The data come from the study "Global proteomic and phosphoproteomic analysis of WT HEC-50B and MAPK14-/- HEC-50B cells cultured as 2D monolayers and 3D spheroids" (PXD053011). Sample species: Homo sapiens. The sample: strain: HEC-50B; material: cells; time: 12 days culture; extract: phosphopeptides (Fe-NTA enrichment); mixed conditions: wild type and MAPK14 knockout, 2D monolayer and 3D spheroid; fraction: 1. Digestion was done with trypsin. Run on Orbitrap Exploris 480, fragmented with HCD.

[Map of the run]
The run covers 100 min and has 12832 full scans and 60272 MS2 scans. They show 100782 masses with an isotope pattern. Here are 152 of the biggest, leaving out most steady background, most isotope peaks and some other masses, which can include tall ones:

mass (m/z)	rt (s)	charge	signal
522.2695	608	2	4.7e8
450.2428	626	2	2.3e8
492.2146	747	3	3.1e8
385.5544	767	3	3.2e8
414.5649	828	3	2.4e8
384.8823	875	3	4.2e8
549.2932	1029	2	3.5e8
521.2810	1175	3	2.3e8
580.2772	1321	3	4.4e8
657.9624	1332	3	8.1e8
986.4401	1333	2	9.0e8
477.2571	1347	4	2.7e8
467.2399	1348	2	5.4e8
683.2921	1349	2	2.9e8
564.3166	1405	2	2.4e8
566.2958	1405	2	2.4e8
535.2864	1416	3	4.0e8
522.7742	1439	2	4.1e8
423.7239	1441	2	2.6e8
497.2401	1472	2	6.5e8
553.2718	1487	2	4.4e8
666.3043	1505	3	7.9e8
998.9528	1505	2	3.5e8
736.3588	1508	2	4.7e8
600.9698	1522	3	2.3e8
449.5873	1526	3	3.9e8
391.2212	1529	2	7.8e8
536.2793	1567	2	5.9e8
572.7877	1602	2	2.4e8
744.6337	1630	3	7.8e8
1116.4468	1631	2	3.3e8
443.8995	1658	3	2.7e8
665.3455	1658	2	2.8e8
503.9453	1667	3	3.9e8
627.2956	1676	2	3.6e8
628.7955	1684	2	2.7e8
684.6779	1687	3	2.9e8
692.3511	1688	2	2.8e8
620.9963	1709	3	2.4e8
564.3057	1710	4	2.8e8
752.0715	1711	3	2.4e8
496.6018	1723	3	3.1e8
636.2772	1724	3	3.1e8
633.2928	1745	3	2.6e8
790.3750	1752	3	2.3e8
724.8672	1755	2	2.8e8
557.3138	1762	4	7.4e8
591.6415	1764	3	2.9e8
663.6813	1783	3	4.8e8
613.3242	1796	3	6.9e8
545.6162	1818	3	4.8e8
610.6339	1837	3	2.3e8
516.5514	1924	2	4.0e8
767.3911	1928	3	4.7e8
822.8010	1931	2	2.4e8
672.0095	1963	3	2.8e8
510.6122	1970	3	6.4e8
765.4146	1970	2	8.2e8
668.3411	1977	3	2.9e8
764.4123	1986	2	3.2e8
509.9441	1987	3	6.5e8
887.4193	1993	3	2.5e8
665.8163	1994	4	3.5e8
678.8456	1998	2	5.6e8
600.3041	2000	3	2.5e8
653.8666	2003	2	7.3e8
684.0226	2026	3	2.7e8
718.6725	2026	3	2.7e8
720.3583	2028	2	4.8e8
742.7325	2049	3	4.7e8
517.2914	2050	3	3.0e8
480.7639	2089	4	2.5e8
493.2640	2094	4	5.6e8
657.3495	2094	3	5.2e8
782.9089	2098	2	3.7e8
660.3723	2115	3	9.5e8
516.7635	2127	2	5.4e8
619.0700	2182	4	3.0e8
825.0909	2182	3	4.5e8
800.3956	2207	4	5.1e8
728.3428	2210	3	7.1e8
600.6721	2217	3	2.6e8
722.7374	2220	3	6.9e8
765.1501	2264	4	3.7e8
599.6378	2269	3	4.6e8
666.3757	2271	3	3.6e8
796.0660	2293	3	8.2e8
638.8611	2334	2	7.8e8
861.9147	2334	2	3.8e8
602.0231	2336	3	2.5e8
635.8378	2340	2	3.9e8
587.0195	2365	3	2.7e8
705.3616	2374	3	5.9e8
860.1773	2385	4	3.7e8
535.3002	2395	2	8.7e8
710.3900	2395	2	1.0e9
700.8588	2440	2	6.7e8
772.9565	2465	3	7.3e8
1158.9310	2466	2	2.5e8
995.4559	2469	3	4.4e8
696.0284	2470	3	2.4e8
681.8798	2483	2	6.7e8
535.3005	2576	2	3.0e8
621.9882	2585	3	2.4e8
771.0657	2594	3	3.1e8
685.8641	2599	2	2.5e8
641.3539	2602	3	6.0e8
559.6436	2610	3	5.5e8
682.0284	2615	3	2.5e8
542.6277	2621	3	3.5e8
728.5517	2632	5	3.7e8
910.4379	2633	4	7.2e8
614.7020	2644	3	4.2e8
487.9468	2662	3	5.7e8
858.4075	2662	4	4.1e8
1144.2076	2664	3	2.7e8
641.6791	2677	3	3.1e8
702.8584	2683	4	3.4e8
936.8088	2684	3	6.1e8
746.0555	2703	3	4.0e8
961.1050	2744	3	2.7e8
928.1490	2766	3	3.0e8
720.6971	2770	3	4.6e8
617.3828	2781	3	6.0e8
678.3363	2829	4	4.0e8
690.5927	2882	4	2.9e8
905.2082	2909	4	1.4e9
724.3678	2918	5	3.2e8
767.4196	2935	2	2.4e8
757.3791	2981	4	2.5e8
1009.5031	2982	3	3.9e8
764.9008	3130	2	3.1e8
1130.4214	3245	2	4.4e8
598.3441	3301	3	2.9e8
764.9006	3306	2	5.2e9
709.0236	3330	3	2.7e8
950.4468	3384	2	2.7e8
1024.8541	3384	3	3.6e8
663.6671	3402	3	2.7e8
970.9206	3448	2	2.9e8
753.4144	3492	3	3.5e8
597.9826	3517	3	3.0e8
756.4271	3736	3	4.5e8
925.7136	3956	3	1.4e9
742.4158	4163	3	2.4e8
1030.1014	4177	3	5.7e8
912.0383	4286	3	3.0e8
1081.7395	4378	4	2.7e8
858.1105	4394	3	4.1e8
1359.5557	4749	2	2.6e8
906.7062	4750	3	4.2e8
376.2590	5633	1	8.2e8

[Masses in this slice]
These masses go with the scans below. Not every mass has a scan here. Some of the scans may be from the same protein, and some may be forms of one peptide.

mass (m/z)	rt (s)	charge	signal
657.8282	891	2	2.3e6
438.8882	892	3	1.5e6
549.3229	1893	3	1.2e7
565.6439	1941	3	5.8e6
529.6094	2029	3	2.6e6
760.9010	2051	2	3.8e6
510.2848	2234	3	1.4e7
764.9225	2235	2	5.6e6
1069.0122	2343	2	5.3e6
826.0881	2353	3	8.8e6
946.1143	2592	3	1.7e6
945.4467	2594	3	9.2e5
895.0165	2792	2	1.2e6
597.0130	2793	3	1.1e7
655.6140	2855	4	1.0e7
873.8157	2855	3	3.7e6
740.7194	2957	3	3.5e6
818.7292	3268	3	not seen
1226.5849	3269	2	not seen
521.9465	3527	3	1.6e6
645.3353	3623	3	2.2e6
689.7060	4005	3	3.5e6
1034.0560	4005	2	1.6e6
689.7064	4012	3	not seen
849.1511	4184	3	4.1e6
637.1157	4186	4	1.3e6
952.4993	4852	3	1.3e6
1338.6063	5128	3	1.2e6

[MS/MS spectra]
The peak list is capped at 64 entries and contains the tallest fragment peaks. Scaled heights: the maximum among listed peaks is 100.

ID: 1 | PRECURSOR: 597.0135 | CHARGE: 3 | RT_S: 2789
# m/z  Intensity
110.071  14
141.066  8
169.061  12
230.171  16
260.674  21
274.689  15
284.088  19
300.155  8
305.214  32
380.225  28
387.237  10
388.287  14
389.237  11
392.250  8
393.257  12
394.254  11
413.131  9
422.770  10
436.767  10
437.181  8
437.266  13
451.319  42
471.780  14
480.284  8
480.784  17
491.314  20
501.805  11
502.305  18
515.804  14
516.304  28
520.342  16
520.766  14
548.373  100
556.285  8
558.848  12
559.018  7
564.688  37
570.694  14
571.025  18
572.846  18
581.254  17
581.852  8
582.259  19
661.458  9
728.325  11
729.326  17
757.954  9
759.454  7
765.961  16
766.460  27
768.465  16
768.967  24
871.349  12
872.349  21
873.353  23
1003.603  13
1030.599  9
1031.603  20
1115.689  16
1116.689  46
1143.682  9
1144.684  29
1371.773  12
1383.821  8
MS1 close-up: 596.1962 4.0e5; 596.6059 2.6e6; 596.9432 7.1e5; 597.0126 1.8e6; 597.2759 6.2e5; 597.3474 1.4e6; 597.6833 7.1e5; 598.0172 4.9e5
Assignment: [TMTpro]-RTQS[Phospho]LSALPK[TMTpro]
Posterior probability: 90%
Alternatives: [TMTpro]-RT[Phospho]QSLSALPK[TMTpro], probability 10%
Protein: Protein capicua homolog (CIC, Q96RK0)
Interpreted peaks, taking the likeliest candidate:
548.373  y2+
451.319  y1+
305.214  intact tag
380.225  b4-H3PO4++
274.689  y2++
520.766  b6-NH3++
515.804  b7-H3PO4++
436.767  b5-H3PO4++
1030.599  b7-H3PO4+
661.458  y3+
1143.682  b8-H3PO4+
480.284  b6-H3PO4++
556.285  b7-NH3++
759.454  b4-H3PO4+

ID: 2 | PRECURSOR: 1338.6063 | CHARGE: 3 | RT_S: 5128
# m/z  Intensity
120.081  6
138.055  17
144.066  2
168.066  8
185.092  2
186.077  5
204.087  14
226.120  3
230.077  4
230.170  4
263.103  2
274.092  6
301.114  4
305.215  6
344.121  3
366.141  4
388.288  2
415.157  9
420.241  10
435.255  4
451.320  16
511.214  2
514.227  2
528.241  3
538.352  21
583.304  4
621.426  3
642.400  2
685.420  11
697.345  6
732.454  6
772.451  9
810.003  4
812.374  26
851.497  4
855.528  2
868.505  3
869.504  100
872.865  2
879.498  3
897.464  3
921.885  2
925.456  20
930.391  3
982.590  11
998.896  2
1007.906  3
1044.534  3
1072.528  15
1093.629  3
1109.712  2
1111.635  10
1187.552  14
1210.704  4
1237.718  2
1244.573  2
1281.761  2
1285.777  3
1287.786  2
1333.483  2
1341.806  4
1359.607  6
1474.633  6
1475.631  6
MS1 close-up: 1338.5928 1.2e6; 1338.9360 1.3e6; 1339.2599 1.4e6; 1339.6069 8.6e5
Assignment: [TMTpro]-DYNDLFDGDDMS[Phospho]NAGDFLNDNAVEIPSFSK[TMTpro]
Posterior probability: 99%
Alternatives: n/a
Protein: WD repeat and HMG-box DNA-binding protein 1 (WDHD1, O75717)
Interpreted peaks:
869.504  y5+
812.374  b4+
538.352  y2+
925.456  b5+
451.320  y1+
1072.528  b6+
1187.552  b7+
982.590  y6+
685.420  y3+
1111.635  y7+
420.241  b1+
415.157  NDNA internal
772.451  y4+
305.215  intact tag
120.081  immonium F
697.345  b3+
1359.607  b9+
1475.631  b10+ iso1
1474.633  b10+
851.497  y5-H2O+
230.077  ND internal
1210.704  y8+
435.255  y5++
301.114  DNA internal
583.304  b2+
1044.534  a6+
1093.629  y7-H2O+
344.121  NDN internal
897.464  a5+
185.092  PS internal
1244.573  b8+
263.103  FD internal

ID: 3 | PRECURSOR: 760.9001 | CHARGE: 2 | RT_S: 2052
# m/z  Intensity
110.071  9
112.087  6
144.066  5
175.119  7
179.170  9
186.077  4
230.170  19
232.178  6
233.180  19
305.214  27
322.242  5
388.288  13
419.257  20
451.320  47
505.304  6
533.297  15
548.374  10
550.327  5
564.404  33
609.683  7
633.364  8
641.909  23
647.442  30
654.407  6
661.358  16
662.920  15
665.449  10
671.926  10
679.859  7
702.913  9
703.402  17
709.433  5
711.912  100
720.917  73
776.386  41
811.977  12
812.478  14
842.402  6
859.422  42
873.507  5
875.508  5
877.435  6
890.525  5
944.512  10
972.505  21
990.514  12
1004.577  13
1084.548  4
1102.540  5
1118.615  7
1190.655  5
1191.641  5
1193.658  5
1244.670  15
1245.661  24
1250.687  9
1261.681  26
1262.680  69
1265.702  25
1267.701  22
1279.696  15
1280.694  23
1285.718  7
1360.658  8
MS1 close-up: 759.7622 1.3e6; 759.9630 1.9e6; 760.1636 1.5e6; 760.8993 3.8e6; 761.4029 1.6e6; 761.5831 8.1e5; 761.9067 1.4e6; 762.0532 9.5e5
Assignment: [TMTpro]-NNQDT[Phospho]LK[TMTpro]
Posterior probability: 99%
Alternatives: n/a
Protein: Unconventional myosin-X (MYO10, Q9HD67)
Interpreted peaks:
711.912  prec-H3PO4++
451.320  y1+
859.422  b5-H3PO4+
776.386  b4+
564.404  y2+
647.442  y3-H3PO4+
305.214  intact tag
972.505  b6-H3PO4+
419.257  b1+
661.358  b3+
533.297  b2+
1004.577  y6-H3PO4+
633.364  a3+
505.304  a2+
890.525  y5-H3PO4+
1102.540  y6+

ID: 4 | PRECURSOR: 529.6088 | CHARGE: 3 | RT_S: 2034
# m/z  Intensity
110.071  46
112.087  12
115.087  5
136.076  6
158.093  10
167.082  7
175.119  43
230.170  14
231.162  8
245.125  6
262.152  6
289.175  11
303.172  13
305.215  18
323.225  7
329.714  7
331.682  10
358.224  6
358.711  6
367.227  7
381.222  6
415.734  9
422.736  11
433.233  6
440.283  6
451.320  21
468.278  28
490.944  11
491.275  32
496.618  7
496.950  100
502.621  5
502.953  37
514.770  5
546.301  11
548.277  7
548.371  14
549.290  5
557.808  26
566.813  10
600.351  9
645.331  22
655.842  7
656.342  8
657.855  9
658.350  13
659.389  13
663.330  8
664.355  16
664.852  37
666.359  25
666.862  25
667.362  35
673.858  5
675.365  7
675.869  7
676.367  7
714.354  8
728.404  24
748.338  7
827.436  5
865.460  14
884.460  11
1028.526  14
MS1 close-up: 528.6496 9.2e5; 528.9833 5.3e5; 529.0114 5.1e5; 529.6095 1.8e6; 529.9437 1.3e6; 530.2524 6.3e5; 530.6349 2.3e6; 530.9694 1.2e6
Assignment: [TMTpro]-RYHS[Phospho]LGNISR
Posterior probability: 99%
Alternatives: n/a
Protein: Dystrophia myotonica WD repeat-containing protein (DMWD, Q09019)
Interpreted peaks:
496.950  prec-H3PO4+++
110.071  immonium H
175.119  y1+
557.808  b7-H3PO4++
728.404  y7-H3PO4+
305.215  intact tag
865.460  y8-H3PO4+
1028.526  y9-H3PO4+
659.389  y6+
112.087  immonium R-NH3
546.301  y5+
158.093  y1-NH3+
415.734  b4-H3PO4++
231.162  b1++
262.152  y2+
245.125  y2-NH3+
433.233  y8-H3PO4++
136.076  immonium Y
381.222  b3++
514.770  y9-H3PO4++

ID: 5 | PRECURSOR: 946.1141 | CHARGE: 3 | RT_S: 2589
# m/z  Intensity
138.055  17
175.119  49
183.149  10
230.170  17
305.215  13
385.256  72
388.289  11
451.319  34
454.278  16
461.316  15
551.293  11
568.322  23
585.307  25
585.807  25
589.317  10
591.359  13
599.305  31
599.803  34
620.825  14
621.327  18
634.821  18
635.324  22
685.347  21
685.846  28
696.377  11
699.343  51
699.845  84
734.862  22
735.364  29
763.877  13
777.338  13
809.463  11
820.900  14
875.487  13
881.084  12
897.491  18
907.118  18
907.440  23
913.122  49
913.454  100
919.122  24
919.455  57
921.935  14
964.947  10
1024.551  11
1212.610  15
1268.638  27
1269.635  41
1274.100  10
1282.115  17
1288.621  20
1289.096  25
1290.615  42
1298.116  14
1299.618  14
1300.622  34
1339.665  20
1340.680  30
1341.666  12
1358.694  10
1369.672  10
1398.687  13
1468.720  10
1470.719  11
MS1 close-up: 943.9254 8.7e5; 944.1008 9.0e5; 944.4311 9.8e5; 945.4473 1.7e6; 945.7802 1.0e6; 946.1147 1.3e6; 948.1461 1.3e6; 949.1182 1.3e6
Assignment: [TMTpro]-RFPSTGSC[Carbamidomethyl]AEAGGGSNSLQNS[Phospho]PIR via the M+2 peak
Posterior probability: 80%
Alternatives: [TMTpro]-RFPSTGSC[Carbamidomethyl]AEAGGGSN[Deamidated]SLQNS[Phospho]PIR via the M+1 peak, probability 10%
Protein: FERM domain-containing protein 4A (FRMD4A, Q9P2Q2)
Interpreted peaks, taking the likeliest candidate:
699.845  b10++ iso1
385.256  y3+
699.343  b10++
175.119  y1+
1269.635  b9+ iso1
599.803  b8++ iso1
599.305  b8++
735.364  b11++ iso1
1268.638  b9+
568.322  y5-H3PO4+
907.440  y7+
734.862  b11++
635.324  b9++ iso1
1339.665  y14-H3PO4+
634.821  b9++
454.278  y4-H3PO4+
461.316  b1+
305.215  intact tag
591.359  b2-NH3+
696.377  y6-H3PO4+
809.463  y7-H3PO4+
1468.720  b11+

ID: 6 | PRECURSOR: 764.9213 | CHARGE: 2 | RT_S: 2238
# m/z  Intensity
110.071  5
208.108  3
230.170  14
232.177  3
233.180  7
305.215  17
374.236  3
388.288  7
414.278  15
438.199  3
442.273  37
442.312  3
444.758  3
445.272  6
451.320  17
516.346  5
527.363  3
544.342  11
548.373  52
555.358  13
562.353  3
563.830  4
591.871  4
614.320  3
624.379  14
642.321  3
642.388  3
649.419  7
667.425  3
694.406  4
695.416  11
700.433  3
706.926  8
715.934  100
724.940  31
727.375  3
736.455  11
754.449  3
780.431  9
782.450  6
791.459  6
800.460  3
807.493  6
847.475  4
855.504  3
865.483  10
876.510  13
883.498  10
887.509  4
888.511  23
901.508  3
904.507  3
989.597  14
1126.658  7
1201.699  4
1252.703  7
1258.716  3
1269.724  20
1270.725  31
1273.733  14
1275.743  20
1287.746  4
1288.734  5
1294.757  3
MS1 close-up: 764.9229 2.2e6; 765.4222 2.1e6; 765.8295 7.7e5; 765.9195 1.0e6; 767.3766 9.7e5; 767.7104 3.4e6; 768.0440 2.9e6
Assignment: [TMTpro]-HLS[Phospho]ASTPK[TMTpro]
Posterior probability: 98%
Alternatives: n/a
Protein: Protein capicua homolog (CIC, Q96RK0)
Interpreted peaks:
715.934  prec-H3PO4++
548.373  y2+
442.273  b1+
305.215  intact tag
451.320  y1+
414.278  a1+
989.597  y7-H3PO4+
624.379  b3-H3PO4+
555.358  b2+
876.510  y6-H3PO4+
736.455  y4+
695.416  b4-H3PO4+
883.498  b6-H3PO4+
649.419  y3+
807.493  y5+
782.450  b5-H3PO4+
110.071  immonium H
527.363  a2+

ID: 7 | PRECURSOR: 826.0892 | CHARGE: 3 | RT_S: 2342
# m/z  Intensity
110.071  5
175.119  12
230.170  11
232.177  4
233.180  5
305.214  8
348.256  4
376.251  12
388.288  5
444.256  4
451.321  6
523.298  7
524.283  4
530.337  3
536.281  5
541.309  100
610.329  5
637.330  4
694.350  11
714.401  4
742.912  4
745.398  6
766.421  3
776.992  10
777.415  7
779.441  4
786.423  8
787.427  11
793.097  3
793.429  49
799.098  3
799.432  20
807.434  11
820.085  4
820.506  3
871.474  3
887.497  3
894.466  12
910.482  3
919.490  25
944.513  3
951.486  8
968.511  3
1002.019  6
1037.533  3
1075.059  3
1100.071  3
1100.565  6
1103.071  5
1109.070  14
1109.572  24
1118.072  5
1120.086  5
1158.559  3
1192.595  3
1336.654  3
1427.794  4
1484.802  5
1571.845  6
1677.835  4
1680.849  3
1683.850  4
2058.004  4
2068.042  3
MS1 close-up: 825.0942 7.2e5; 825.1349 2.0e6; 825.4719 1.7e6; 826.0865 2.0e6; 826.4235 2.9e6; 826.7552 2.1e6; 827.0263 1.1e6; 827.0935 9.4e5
Assignment: [TMTpro]-AC[Carbamidomethyl]TGLSGPGSGSK[TMTpro]S[Phospho]PPATR
Posterior probability: 99%
Alternatives: n/a
Protein: Protein capicua homolog (CIC, Q96RK0)
Interpreted peaks:
541.309  y5+
793.429  prec-H3PO4+++
919.490  b14-H3PO4++
175.119  y1+
894.466  b6+
376.251  b1+
807.434  b5+
694.350  b4+
305.214  intact tag
786.423  y14-H3PO4++
951.486  b7+
523.298  y5-H2O+
1002.019  y18-H3PO4++
1571.845  y14-H3PO4+
610.329  y6-H3PO4+
1484.802  y13-H3PO4+
536.281  b2+
524.283  y5-NH3+
444.256  y4+
1427.794  y12-H3PO4+
637.330  b3+
779.441  a5+
714.401  y12-H3PO4++
820.085  prec-H2O+++
348.256  a1+
742.912  y13-H3PO4++
871.474  y16-H3PO4++
1192.595  b10+
1336.654  b12+

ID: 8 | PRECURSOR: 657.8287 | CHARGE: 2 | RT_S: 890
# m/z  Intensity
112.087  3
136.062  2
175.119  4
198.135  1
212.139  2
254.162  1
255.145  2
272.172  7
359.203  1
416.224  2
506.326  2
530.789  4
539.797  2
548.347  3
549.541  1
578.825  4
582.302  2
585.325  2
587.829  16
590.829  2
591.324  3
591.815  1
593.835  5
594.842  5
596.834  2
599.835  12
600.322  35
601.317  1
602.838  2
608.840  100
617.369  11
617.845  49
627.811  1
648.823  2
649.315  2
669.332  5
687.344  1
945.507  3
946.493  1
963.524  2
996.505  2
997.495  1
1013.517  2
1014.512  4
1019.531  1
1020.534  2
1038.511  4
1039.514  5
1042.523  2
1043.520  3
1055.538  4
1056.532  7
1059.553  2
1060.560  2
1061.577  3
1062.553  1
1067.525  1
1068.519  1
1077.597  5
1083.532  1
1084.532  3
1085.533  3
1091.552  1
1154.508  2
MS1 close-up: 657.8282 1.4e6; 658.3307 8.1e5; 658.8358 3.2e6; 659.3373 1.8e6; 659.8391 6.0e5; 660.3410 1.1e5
Assignment: [TMTpro]-SRS[Phospho]PSGSPR
Posterior probability: 95%
Alternatives: n/a
Protein: Serine/arginine-rich splicing factor 7 (SRSF7, Q16629)
Interpreted peaks:
608.840  prec-H3PO4++
617.369  b3-H3PO4+
272.172  y2+
669.332  y7-H3PO4+
175.119  y1+
548.347  b2+
945.507  b7-H3PO4+
112.087  immonium R-NH3
582.302  y6-H2O+
255.145  y2-NH3+
649.315  prec-NH3++
416.224  y4+
648.823  prec-H2O++
359.203  y3+
254.162  y2-H2O+
687.344  a3+

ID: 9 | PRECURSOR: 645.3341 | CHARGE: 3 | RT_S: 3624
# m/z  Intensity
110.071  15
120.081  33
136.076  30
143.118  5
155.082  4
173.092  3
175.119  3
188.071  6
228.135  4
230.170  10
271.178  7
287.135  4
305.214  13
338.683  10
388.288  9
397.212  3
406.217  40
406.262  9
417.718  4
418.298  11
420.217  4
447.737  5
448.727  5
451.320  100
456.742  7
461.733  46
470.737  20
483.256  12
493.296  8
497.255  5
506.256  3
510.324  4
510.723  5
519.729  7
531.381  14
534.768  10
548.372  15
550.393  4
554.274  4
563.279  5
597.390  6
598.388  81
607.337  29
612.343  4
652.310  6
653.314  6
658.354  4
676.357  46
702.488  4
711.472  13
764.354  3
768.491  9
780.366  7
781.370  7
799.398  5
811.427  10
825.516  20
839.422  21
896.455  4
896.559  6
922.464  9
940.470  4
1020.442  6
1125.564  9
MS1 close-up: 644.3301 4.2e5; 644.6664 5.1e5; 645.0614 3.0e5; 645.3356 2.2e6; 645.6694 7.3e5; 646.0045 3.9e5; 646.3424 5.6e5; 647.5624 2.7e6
Assignment: [TMTpro]-TSNS[Phospho]YTAGGLFK[TMTpro]
Posterior probability: 99%
Alternatives: n/a
Protein: FERM domain-containing protein 4A (FRMD4A, Q9P2Q2)
Interpreted peaks:
451.320  y1+
598.388  y2+
676.357  b4-H3PO4+
120.081  immonium F
136.076  immonium Y
607.337  b3+
839.422  b5-H3PO4+
825.516  y5+
305.214  intact tag
711.472  y3+
768.491  y4+
406.262  b1+
493.296  b2+
1020.442  b6-H2O+
896.559  y6+
228.135  GGL internal
940.470  b6-H3PO4+
155.082  TA-H2O internal
287.135  TAGG internal
173.092  TA internal

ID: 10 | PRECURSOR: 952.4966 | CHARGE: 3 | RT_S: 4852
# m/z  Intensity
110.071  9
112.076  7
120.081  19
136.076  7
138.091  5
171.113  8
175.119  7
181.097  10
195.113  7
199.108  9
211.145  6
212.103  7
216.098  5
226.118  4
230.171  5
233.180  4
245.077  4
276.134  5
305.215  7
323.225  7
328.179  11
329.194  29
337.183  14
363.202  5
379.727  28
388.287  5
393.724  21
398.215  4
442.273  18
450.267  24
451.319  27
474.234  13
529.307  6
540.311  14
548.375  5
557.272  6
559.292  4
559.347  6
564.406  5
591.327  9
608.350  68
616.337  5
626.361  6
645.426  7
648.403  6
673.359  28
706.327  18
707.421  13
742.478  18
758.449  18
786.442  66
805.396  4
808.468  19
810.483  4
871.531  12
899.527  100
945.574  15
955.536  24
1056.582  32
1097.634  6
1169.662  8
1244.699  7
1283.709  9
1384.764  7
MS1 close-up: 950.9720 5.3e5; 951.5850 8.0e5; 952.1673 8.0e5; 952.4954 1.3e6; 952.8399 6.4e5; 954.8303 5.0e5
Assignment: [TMTpro]-HSSGILPTFQTNLTFTVPIS[Phospho]PGR via the M+1 peak
Posterior probability: 99%
Alternatives: n/a
Protein: Protein capicua homolog (CIC, Q96RK0)
Interpreted peaks:
899.527  b6+
608.350  y6-H3PO4+
786.442  b5+
1056.582  y10-H3PO4+
329.194  y3+
673.359  b4+
955.536  y9-H3PO4+
450.267  b6++
393.724  b5++
120.081  immonium F
808.468  y8-H3PO4+
706.327  y6+
758.449  a5+
442.273  b1+
540.311  b8-H2O++
337.183  b4++
474.234  PTFQ internal
707.421  y7-H3PO4+
871.531  a6+
328.179  b4-H2O++
181.097  PT-H2O internal
110.071  immonium H
199.108  PT internal
1283.709  y12-H3PO4+
1169.662  y11-H3PO4+
171.113  GI internal
305.215  intact tag
175.119  y1+
1384.764  y13-H3PO4+
1244.699  b9+
1097.634  b8+
529.307  b2+
211.145  LP internal
616.337  b3+
276.134  FQ internal
216.098  TN internal
398.215  y4-H3PO4+
805.396  y7+

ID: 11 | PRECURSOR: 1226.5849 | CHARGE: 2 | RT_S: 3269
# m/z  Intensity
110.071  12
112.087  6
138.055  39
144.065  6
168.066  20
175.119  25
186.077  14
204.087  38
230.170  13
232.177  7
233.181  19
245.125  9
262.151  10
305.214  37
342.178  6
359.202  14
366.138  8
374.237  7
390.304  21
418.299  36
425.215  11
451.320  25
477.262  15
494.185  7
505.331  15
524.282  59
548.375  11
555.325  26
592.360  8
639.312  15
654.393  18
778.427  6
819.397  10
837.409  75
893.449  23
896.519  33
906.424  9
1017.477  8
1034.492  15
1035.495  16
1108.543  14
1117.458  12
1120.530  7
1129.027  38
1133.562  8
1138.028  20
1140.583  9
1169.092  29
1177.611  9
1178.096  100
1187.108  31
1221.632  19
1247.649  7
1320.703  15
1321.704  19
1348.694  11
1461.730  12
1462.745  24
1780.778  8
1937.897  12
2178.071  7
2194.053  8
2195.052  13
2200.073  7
Assignment: [TMTpro]-LSSGEDNTLVQS[Phospho]PTDVYSR
Posterior probability: 98%
Alternatives: n/a
Protein: Centrosomal protein of 112 kDa (CEP112, Q8N8E3)
Interpreted peaks:
837.409  y7+
524.282  y4+
305.214  intact tag
418.299  b1+
175.119  y1+
893.449  b6+
390.304  a1+
1221.632  b9+
1321.704  b10+ iso1
1035.495  y9-H3PO4+ iso1
1034.492  y9-H3PO4+
505.331  b2+
639.312  y5+
1320.703  b10+
1108.543  b8+
1461.730  y13-H3PO4+
425.215  y3+
262.151  y2+
819.397  y7-H2O+
906.424  y8-H3PO4+
245.125  y2-NH3+
1133.562  y10-H3PO4+
592.360  b3+
112.087  immonium R-NH3
778.427  b5+

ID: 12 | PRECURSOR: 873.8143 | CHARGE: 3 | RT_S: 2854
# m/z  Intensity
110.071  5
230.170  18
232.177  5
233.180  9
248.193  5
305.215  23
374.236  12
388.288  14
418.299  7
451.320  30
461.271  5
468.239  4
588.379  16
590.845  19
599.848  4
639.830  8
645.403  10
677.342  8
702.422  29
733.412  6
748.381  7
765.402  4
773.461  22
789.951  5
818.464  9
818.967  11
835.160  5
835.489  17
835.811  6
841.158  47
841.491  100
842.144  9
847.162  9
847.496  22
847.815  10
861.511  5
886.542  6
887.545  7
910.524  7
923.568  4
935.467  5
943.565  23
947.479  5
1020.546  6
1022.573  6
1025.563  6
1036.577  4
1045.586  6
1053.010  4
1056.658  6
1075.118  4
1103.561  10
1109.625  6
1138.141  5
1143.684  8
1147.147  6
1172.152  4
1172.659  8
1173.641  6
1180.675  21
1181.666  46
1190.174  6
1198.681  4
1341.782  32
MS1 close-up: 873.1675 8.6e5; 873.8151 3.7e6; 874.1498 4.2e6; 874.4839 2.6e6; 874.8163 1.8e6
Assignment: [TMTpro]-S[Phospho]SSEAK[TMTpro]PTSLGLAGGHK[TMTpro]
Posterior probability: 90%
Alternatives: [TMTpro]-SS[Phospho]SEAK[TMTpro]PTSLGLAGGHK[TMTpro], probability 5%
Protein: Protein capicua homolog (CIC, Q96RK0)
Interpreted peaks, taking the likeliest candidate:
841.491  prec-H3PO4+++ iso1
841.158  prec-H3PO4+++
1341.782  y11+
451.320  y1+
702.422  y4+
943.565  y7+
305.215  intact tag
773.461  y5+
1180.675  b6-H3PO4+
590.845  b6-H3PO4++
588.379  y2+
818.967  b11-H3PO4++ iso1
645.403  y3+
818.464  b11-H3PO4++
1143.684  y9+
639.830  b6++
677.342  b4-H3PO4+
748.381  b5-H3PO4+
910.524  b13-H3PO4++
887.545  y12++
886.542  y6+
733.412  b9-H3PO4++
1056.658  y8+
110.071  immonium H
789.951  b10-H3PO4++
461.271  b2-H3PO4+

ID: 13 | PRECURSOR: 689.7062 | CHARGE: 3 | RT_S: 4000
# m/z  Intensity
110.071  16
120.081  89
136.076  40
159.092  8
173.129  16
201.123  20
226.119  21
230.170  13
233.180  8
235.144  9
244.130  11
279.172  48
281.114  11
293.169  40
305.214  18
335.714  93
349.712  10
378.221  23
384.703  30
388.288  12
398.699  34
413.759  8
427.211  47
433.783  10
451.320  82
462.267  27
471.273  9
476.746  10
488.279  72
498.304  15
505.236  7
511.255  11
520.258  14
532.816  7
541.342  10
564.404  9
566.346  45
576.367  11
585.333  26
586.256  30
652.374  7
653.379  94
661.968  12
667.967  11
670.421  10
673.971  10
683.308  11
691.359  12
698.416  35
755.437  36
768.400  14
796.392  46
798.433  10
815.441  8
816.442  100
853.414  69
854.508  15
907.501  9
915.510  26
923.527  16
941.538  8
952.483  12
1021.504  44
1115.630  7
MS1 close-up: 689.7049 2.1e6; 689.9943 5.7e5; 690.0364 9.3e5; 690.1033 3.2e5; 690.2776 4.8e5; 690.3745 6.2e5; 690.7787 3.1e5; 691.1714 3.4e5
Assignment: [TMTpro]-GGS[Phospho]PLGVSLVYSDK[TMTpro]
Posterior probability: 99%
Alternatives: n/a
Protein: Protein capicua homolog (CIC, Q96RK0)
Interpreted peaks:
816.442  y4+
653.379  y3+
451.320  y1+
488.279  b3-H3PO4+
853.414  b6+
796.392  b5+
566.346  y2+
1021.504  b8-H2O+
136.076  immonium Y
755.437  b6-H3PO4+
698.416  b5-H3PO4+
586.256  b3+
585.333  b4-H3PO4+
915.510  y5+
226.119  GVS-H2O internal
201.123  SL internal
305.214  intact tag
173.129  SL-CO internal
854.508  b7-H3PO4+
768.400  a5+
952.483  b7+
244.130  GVS internal
683.308  b4+
798.433  y4-H2O+
941.538  b8-H3PO4+
1115.630  y7+

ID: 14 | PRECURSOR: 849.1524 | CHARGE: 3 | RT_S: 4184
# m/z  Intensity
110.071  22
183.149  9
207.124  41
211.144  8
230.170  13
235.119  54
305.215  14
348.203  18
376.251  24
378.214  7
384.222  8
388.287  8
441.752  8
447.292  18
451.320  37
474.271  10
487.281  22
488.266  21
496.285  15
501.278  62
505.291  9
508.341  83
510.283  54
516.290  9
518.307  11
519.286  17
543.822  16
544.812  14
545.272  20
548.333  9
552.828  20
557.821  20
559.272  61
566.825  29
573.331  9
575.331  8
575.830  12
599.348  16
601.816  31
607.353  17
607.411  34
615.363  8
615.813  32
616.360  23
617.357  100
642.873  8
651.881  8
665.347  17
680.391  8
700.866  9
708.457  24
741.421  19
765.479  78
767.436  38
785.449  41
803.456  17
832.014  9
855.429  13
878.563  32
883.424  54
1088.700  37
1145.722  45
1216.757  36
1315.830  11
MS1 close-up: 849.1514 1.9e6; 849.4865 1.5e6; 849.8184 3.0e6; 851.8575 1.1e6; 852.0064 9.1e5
Assignment: [TMTpro]-AATS[Phospho]PAPHLVAGPLLGTVGK[TMTpro]
Posterior probability: 98%
Alternatives: n/a
Protein: Protein capicua homolog (CIC, Q96RK0)
Interpreted peaks:
617.357  b4-H3PO4+
508.341  y2+
765.479  y5+
559.272  b8++
235.119  PH internal
883.424  b6+
510.283  b8-H3PO4++
1145.722  y9+
207.124  PH-CO internal
785.449  b6-H3PO4+
1088.700  y8+
451.320  y1+
1216.757  y10+
607.411  y3+
878.563  y6+
615.813  b9++
566.825  b9-H3PO4++
708.457  y4+
376.251  b1+
616.360  b10-H3PO4++
110.071  immonium H
348.203  PHL internal
447.292  b2+
665.347  b10++
305.215  intact tag
855.429  a6+
1315.830  y11+
518.307  PHLVA internal
700.866  b11++
832.014  y14++
183.149  PL-CO internal
516.290  PAPHL internal
548.333  b3+
680.391  b12-H3PO4++
615.363  PAPHLV internal
651.881  b11-H3PO4++
211.144  PL internal
575.331  PHLVAG internal

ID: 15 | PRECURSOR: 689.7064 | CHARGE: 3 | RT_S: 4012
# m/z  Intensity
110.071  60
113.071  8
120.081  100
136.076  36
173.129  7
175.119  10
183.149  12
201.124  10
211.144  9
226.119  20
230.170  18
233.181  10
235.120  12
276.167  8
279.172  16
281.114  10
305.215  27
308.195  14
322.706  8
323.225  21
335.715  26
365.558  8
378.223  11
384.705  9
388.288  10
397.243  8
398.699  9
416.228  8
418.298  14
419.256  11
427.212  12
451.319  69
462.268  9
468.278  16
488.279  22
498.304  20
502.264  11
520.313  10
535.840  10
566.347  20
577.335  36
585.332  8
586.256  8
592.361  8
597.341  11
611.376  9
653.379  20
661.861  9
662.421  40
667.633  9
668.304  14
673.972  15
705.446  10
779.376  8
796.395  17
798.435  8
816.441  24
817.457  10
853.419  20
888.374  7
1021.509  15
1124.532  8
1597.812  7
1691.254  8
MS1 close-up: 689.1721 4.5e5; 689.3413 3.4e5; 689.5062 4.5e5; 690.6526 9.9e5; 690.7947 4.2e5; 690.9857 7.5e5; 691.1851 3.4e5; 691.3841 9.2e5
Same precursor as scan 13 and at about the same time. The peaks in common include scan 13's b3+, b5+, b6+, y1+, y2+, y3+ and y4+.
Assignment: [TMTpro]-GGS[Phospho]PLGVSLVYSDK[TMTpro]
Posterior probability: 99%
Alternatives: n/a
Protein: Protein capicua homolog (CIC, Q96RK0)
Interpreted peaks:
451.319  y1+
136.076  immonium Y
305.215  intact tag
816.441  y4+
488.279  b3-H3PO4+
653.379  y3+
853.419  b6+
566.347  y2+
796.395  b5+
1021.509  b8-H2O+
419.256  b2+
586.256  b3+
798.435  y4-H2O+
585.332  b4-H3PO4+

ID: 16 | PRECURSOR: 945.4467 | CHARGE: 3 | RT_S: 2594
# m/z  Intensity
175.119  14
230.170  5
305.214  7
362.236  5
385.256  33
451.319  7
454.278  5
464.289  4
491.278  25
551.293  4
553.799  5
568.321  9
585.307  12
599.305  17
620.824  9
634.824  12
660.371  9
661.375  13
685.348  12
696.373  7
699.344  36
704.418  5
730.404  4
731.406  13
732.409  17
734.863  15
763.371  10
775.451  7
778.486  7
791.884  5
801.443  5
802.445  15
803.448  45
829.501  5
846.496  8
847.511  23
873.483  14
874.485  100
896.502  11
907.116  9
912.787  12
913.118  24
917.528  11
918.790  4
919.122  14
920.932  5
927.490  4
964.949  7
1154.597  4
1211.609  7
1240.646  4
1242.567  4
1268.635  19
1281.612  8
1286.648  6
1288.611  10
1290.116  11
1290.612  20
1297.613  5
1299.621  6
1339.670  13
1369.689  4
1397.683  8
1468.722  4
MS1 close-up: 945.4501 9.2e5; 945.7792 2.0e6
Assignment: [TMTpro]-RFPSTGSC[Carbamidomethyl]AEAGGGSNSLQNS[Phospho]PIR
Posterior probability: 99%
Alternatives: n/a
Protein: FERM domain-containing protein 4A (FRMD4A, Q9P2Q2)
Interpreted peaks:
699.344  b10++
385.256  y3+
913.118  prec-H3PO4+++ iso1
1268.635  b9+
599.305  b8++
734.863  b11++
175.119  y1+
1339.670  y14-H3PO4+
634.824  b9++
912.787  prec-H3PO4+++
896.502  y8-H3PO4+
763.371  b12++
568.321  y5-H3PO4+
1281.612  b23-H3PO4++
1397.683  b10+
1211.609  y12-H3PO4+
305.214  intact tag
696.373  y6-H3PO4+
454.278  y4-H3PO4+
791.884  b13++
920.932  b16++
1468.722  b11+
1369.689  a10+
1240.646  a9+
1154.597  y11-H3PO4+

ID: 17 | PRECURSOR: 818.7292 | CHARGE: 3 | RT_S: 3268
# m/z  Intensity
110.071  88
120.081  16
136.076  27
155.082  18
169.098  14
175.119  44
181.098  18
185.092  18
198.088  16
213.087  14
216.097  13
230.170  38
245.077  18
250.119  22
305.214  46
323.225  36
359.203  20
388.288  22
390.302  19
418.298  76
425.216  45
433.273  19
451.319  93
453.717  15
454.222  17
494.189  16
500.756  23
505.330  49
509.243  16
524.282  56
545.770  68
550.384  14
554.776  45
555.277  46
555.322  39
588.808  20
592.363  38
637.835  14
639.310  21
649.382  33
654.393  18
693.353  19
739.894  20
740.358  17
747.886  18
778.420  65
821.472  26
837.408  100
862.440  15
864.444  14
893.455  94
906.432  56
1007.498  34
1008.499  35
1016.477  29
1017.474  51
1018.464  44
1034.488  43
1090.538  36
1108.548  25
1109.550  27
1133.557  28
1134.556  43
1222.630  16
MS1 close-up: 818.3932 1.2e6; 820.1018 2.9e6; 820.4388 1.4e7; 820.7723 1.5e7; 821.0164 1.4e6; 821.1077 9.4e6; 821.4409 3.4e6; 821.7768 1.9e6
Assignment: [TMTpro]-LSSGEDNTLVQS[Phospho]PTDVYSR via the M+2 peak
Posterior probability: 98%
Alternatives: n/a
Protein: Centrosomal protein of 112 kDa (CEP112, Q8N8E3)
Interpreted peaks:
837.408  y7+
893.455  b6+
418.298  b1+
778.420  b5+
906.432  y8-H3PO4+
524.282  y4+
505.330  b2+
305.214  intact tag
425.216  y3+
175.119  y1+
1134.556  y10-H3PO4+ iso1
1034.488  y9-H3PO4+
592.363  b3+
1090.538  b8-H2O+
1008.499  b7+ iso1
1007.498  b7+
649.382  b4+
1133.557  y10-H3PO4+
136.076  immonium Y
1109.550  b8+ iso1
1108.548  b8+
639.310  y5+
390.302  a1+
245.077  ED internal
740.358  y6+
454.222  y8-H3PO4++ iso1
494.189  y8-NH3++
198.088  NT-H2O internal
453.717  y8-H3PO4++
216.097  NT internal

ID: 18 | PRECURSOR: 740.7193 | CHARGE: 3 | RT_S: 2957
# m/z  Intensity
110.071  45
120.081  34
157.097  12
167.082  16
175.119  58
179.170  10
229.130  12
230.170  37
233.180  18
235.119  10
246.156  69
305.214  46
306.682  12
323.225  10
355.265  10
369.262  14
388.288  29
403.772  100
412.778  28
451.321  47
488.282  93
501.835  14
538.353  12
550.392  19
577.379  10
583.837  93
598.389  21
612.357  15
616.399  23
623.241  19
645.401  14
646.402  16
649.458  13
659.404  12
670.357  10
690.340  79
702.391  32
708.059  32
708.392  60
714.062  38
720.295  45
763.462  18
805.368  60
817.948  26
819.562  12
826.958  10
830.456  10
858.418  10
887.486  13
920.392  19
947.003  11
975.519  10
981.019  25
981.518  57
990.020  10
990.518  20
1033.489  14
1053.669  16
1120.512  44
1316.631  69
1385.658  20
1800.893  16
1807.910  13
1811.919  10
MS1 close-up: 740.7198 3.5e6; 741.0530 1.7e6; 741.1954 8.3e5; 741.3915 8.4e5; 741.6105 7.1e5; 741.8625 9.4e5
Assignment: [TMTpro]-K[TMTpro]S[Phospho]PVSLDDSDIEAR
Posterior probability: 99%
Alternatives: n/a
Protein: Centrosomal protein of 112 kDa (CEP112, Q8N8E3)
Interpreted peaks:
403.772  b2-H3PO4++
488.282  y4+
690.340  y6+
246.156  y2+
1316.631  y12+
805.368  y7+
708.392  b7++
175.119  y1+
305.214  intact tag
1120.512  y10+
708.059  prec-H3PO4+++
817.948  b10-H3PO4++
1385.658  y13-H3PO4+
920.392  y8+
369.262  b1++
501.835  b4-H3PO4++
887.486  b2-NH3+
229.130  y2-NH3+
659.404  b7-H3PO4++
858.418  b10-NH3++

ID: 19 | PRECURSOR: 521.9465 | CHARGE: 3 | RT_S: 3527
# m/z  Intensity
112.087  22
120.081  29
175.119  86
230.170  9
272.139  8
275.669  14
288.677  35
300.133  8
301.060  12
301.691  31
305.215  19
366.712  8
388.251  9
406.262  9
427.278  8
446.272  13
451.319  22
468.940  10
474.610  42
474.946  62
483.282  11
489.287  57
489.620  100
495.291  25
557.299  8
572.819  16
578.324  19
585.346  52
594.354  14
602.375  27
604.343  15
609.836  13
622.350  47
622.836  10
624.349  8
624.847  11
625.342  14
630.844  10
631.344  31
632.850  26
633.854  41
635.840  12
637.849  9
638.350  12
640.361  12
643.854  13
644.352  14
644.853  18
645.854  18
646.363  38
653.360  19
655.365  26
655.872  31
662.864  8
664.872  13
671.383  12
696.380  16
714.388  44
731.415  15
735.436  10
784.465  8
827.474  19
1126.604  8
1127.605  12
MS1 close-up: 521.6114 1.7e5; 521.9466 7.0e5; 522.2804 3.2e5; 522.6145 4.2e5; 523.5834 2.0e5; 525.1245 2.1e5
Assignment: [TMTpro]-TS[Phospho]FLEGTLRR
Posterior probability: 95%
Alternatives: n/a
Protein: Unconventional myosin-X (MYO10, Q9HD67)
Interpreted peaks:
489.620  prec-H3PO4+++ iso1
175.119  y1+
489.287  prec-H3PO4+++
585.346  y5-NH3+
622.350  b3-H3PO4+
714.388  y6-NH3+
301.691  y5++
120.081  immonium F
602.375  y5+
112.087  immonium R-NH3
827.474  y7-NH3+
305.215  intact tag
731.415  y6+
735.436  b4-H3PO4+
406.262  b1+
427.278  y3-NH3+

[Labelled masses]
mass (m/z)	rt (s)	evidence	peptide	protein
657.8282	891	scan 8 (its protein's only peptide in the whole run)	[TMTpro]-SRS[Phospho]PSGSPR	SRSF7 (rests on one peptide)
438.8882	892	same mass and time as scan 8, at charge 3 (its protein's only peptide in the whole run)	[TMTpro]-SRS[Phospho]PSGSPR	SRSF7 (rests on one peptide)
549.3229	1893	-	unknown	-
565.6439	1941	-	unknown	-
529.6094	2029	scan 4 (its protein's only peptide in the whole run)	[TMTpro]-RYHS[Phospho]LGNISR	DMWD (rests on one peptide)
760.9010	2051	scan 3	[TMTpro]-NNQDT[Phospho]LK[TMTpro]	MYO10
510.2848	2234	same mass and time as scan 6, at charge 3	[TMTpro]-HLS[Phospho]ASTPK[TMTpro]	CIC
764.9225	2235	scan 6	[TMTpro]-HLS[Phospho]ASTPK[TMTpro]	CIC
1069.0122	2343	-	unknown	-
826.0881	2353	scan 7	[TMTpro]-AC[Carbamidomethyl]TGLSGPGSGSK[TMTpro]S[Phospho]PPATR	CIC
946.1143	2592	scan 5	[TMTpro]-RFPSTGSC[Carbamidomethyl]AEAGGGSNSLQNS[Phospho]PIR via the M+2 peak (uncertain)	FRMD4A
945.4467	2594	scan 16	[TMTpro]-RFPSTGSC[Carbamidomethyl]AEAGGGSNSLQNS[Phospho]PIR	FRMD4A
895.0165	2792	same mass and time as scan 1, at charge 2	[TMTpro]-RTQS[Phospho]LSALPK[TMTpro] (site uncertain)	CIC
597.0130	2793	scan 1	[TMTpro]-RTQS[Phospho]LSALPK[TMTpro] (site uncertain)	CIC
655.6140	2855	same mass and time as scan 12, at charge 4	[TMTpro]-S[Phospho]SSEAK[TMTpro]PTSLGLAGGHK[TMTpro] (site uncertain)	CIC
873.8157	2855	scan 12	[TMTpro]-S[Phospho]SSEAK[TMTpro]PTSLGLAGGHK[TMTpro] (site uncertain)	CIC
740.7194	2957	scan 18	[TMTpro]-K[TMTpro]S[Phospho]PVSLDDSDIEAR	CEP112
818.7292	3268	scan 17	[TMTpro]-LSSGEDNTLVQS[Phospho]PTDVYSR via the M+2 peak	CEP112
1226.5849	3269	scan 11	[TMTpro]-LSSGEDNTLVQS[Phospho]PTDVYSR	CEP112
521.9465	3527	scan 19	[TMTpro]-TS[Phospho]FLEGTLRR	MYO10
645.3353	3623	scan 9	[TMTpro]-TSNS[Phospho]YTAGGLFK[TMTpro]	FRMD4A
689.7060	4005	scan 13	[TMTpro]-GGS[Phospho]PLGVSLVYSDK[TMTpro]	CIC
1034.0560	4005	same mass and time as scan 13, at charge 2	[TMTpro]-GGS[Phospho]PLGVSLVYSDK[TMTpro]	CIC
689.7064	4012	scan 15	[TMTpro]-GGS[Phospho]PLGVSLVYSDK[TMTpro]	CIC
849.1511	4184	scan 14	[TMTpro]-AATS[Phospho]PAPHLVAGPLLGTVGK[TMTpro]	CIC
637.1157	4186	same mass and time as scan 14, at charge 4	[TMTpro]-AATS[Phospho]PAPHLVAGPLLGTVGK[TMTpro]	CIC
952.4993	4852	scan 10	[TMTpro]-HSSGILPTFQTNLTFTVPIS[Phospho]PGR via the M+1 peak	CIC
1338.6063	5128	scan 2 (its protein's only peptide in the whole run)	[TMTpro]-DYNDLFDGDDMS[Phospho]NAGDFLNDNAVEIPSFSK[TMTpro]	WDHD1 (rests on one peptide)

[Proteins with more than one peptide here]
- Scans 1, 6, 7, 10, 12, 13, 14 and 15: 7 peptides of Protein capicua homolog (CIC, Q96RK0). These scans cover residues 7-25, 662-669, 691-713, 1079-1088, 1186-1202, 1628-1641 and 1645-1664 of its 2517 residues.
- Scans 3 and 19: 2 peptides of Unconventional myosin-X (MYO10, Q9HD67). These scans cover residues 595-601 and 1882-1891 of its 2058 residues.
- Scans 5, 9 and 16: 2 peptides of FERM domain-containing protein 4A (FRMD4A, Q9P2Q2). These scans cover residues 637-660 and 869-880 of its 1039 residues.
- Scans 11, 17 and 18: 2 peptides of Centrosomal protein of 112 kDa (CEP112, Q8N8E3). These scans cover residues 140-158 and 194-207 of its 955 residues.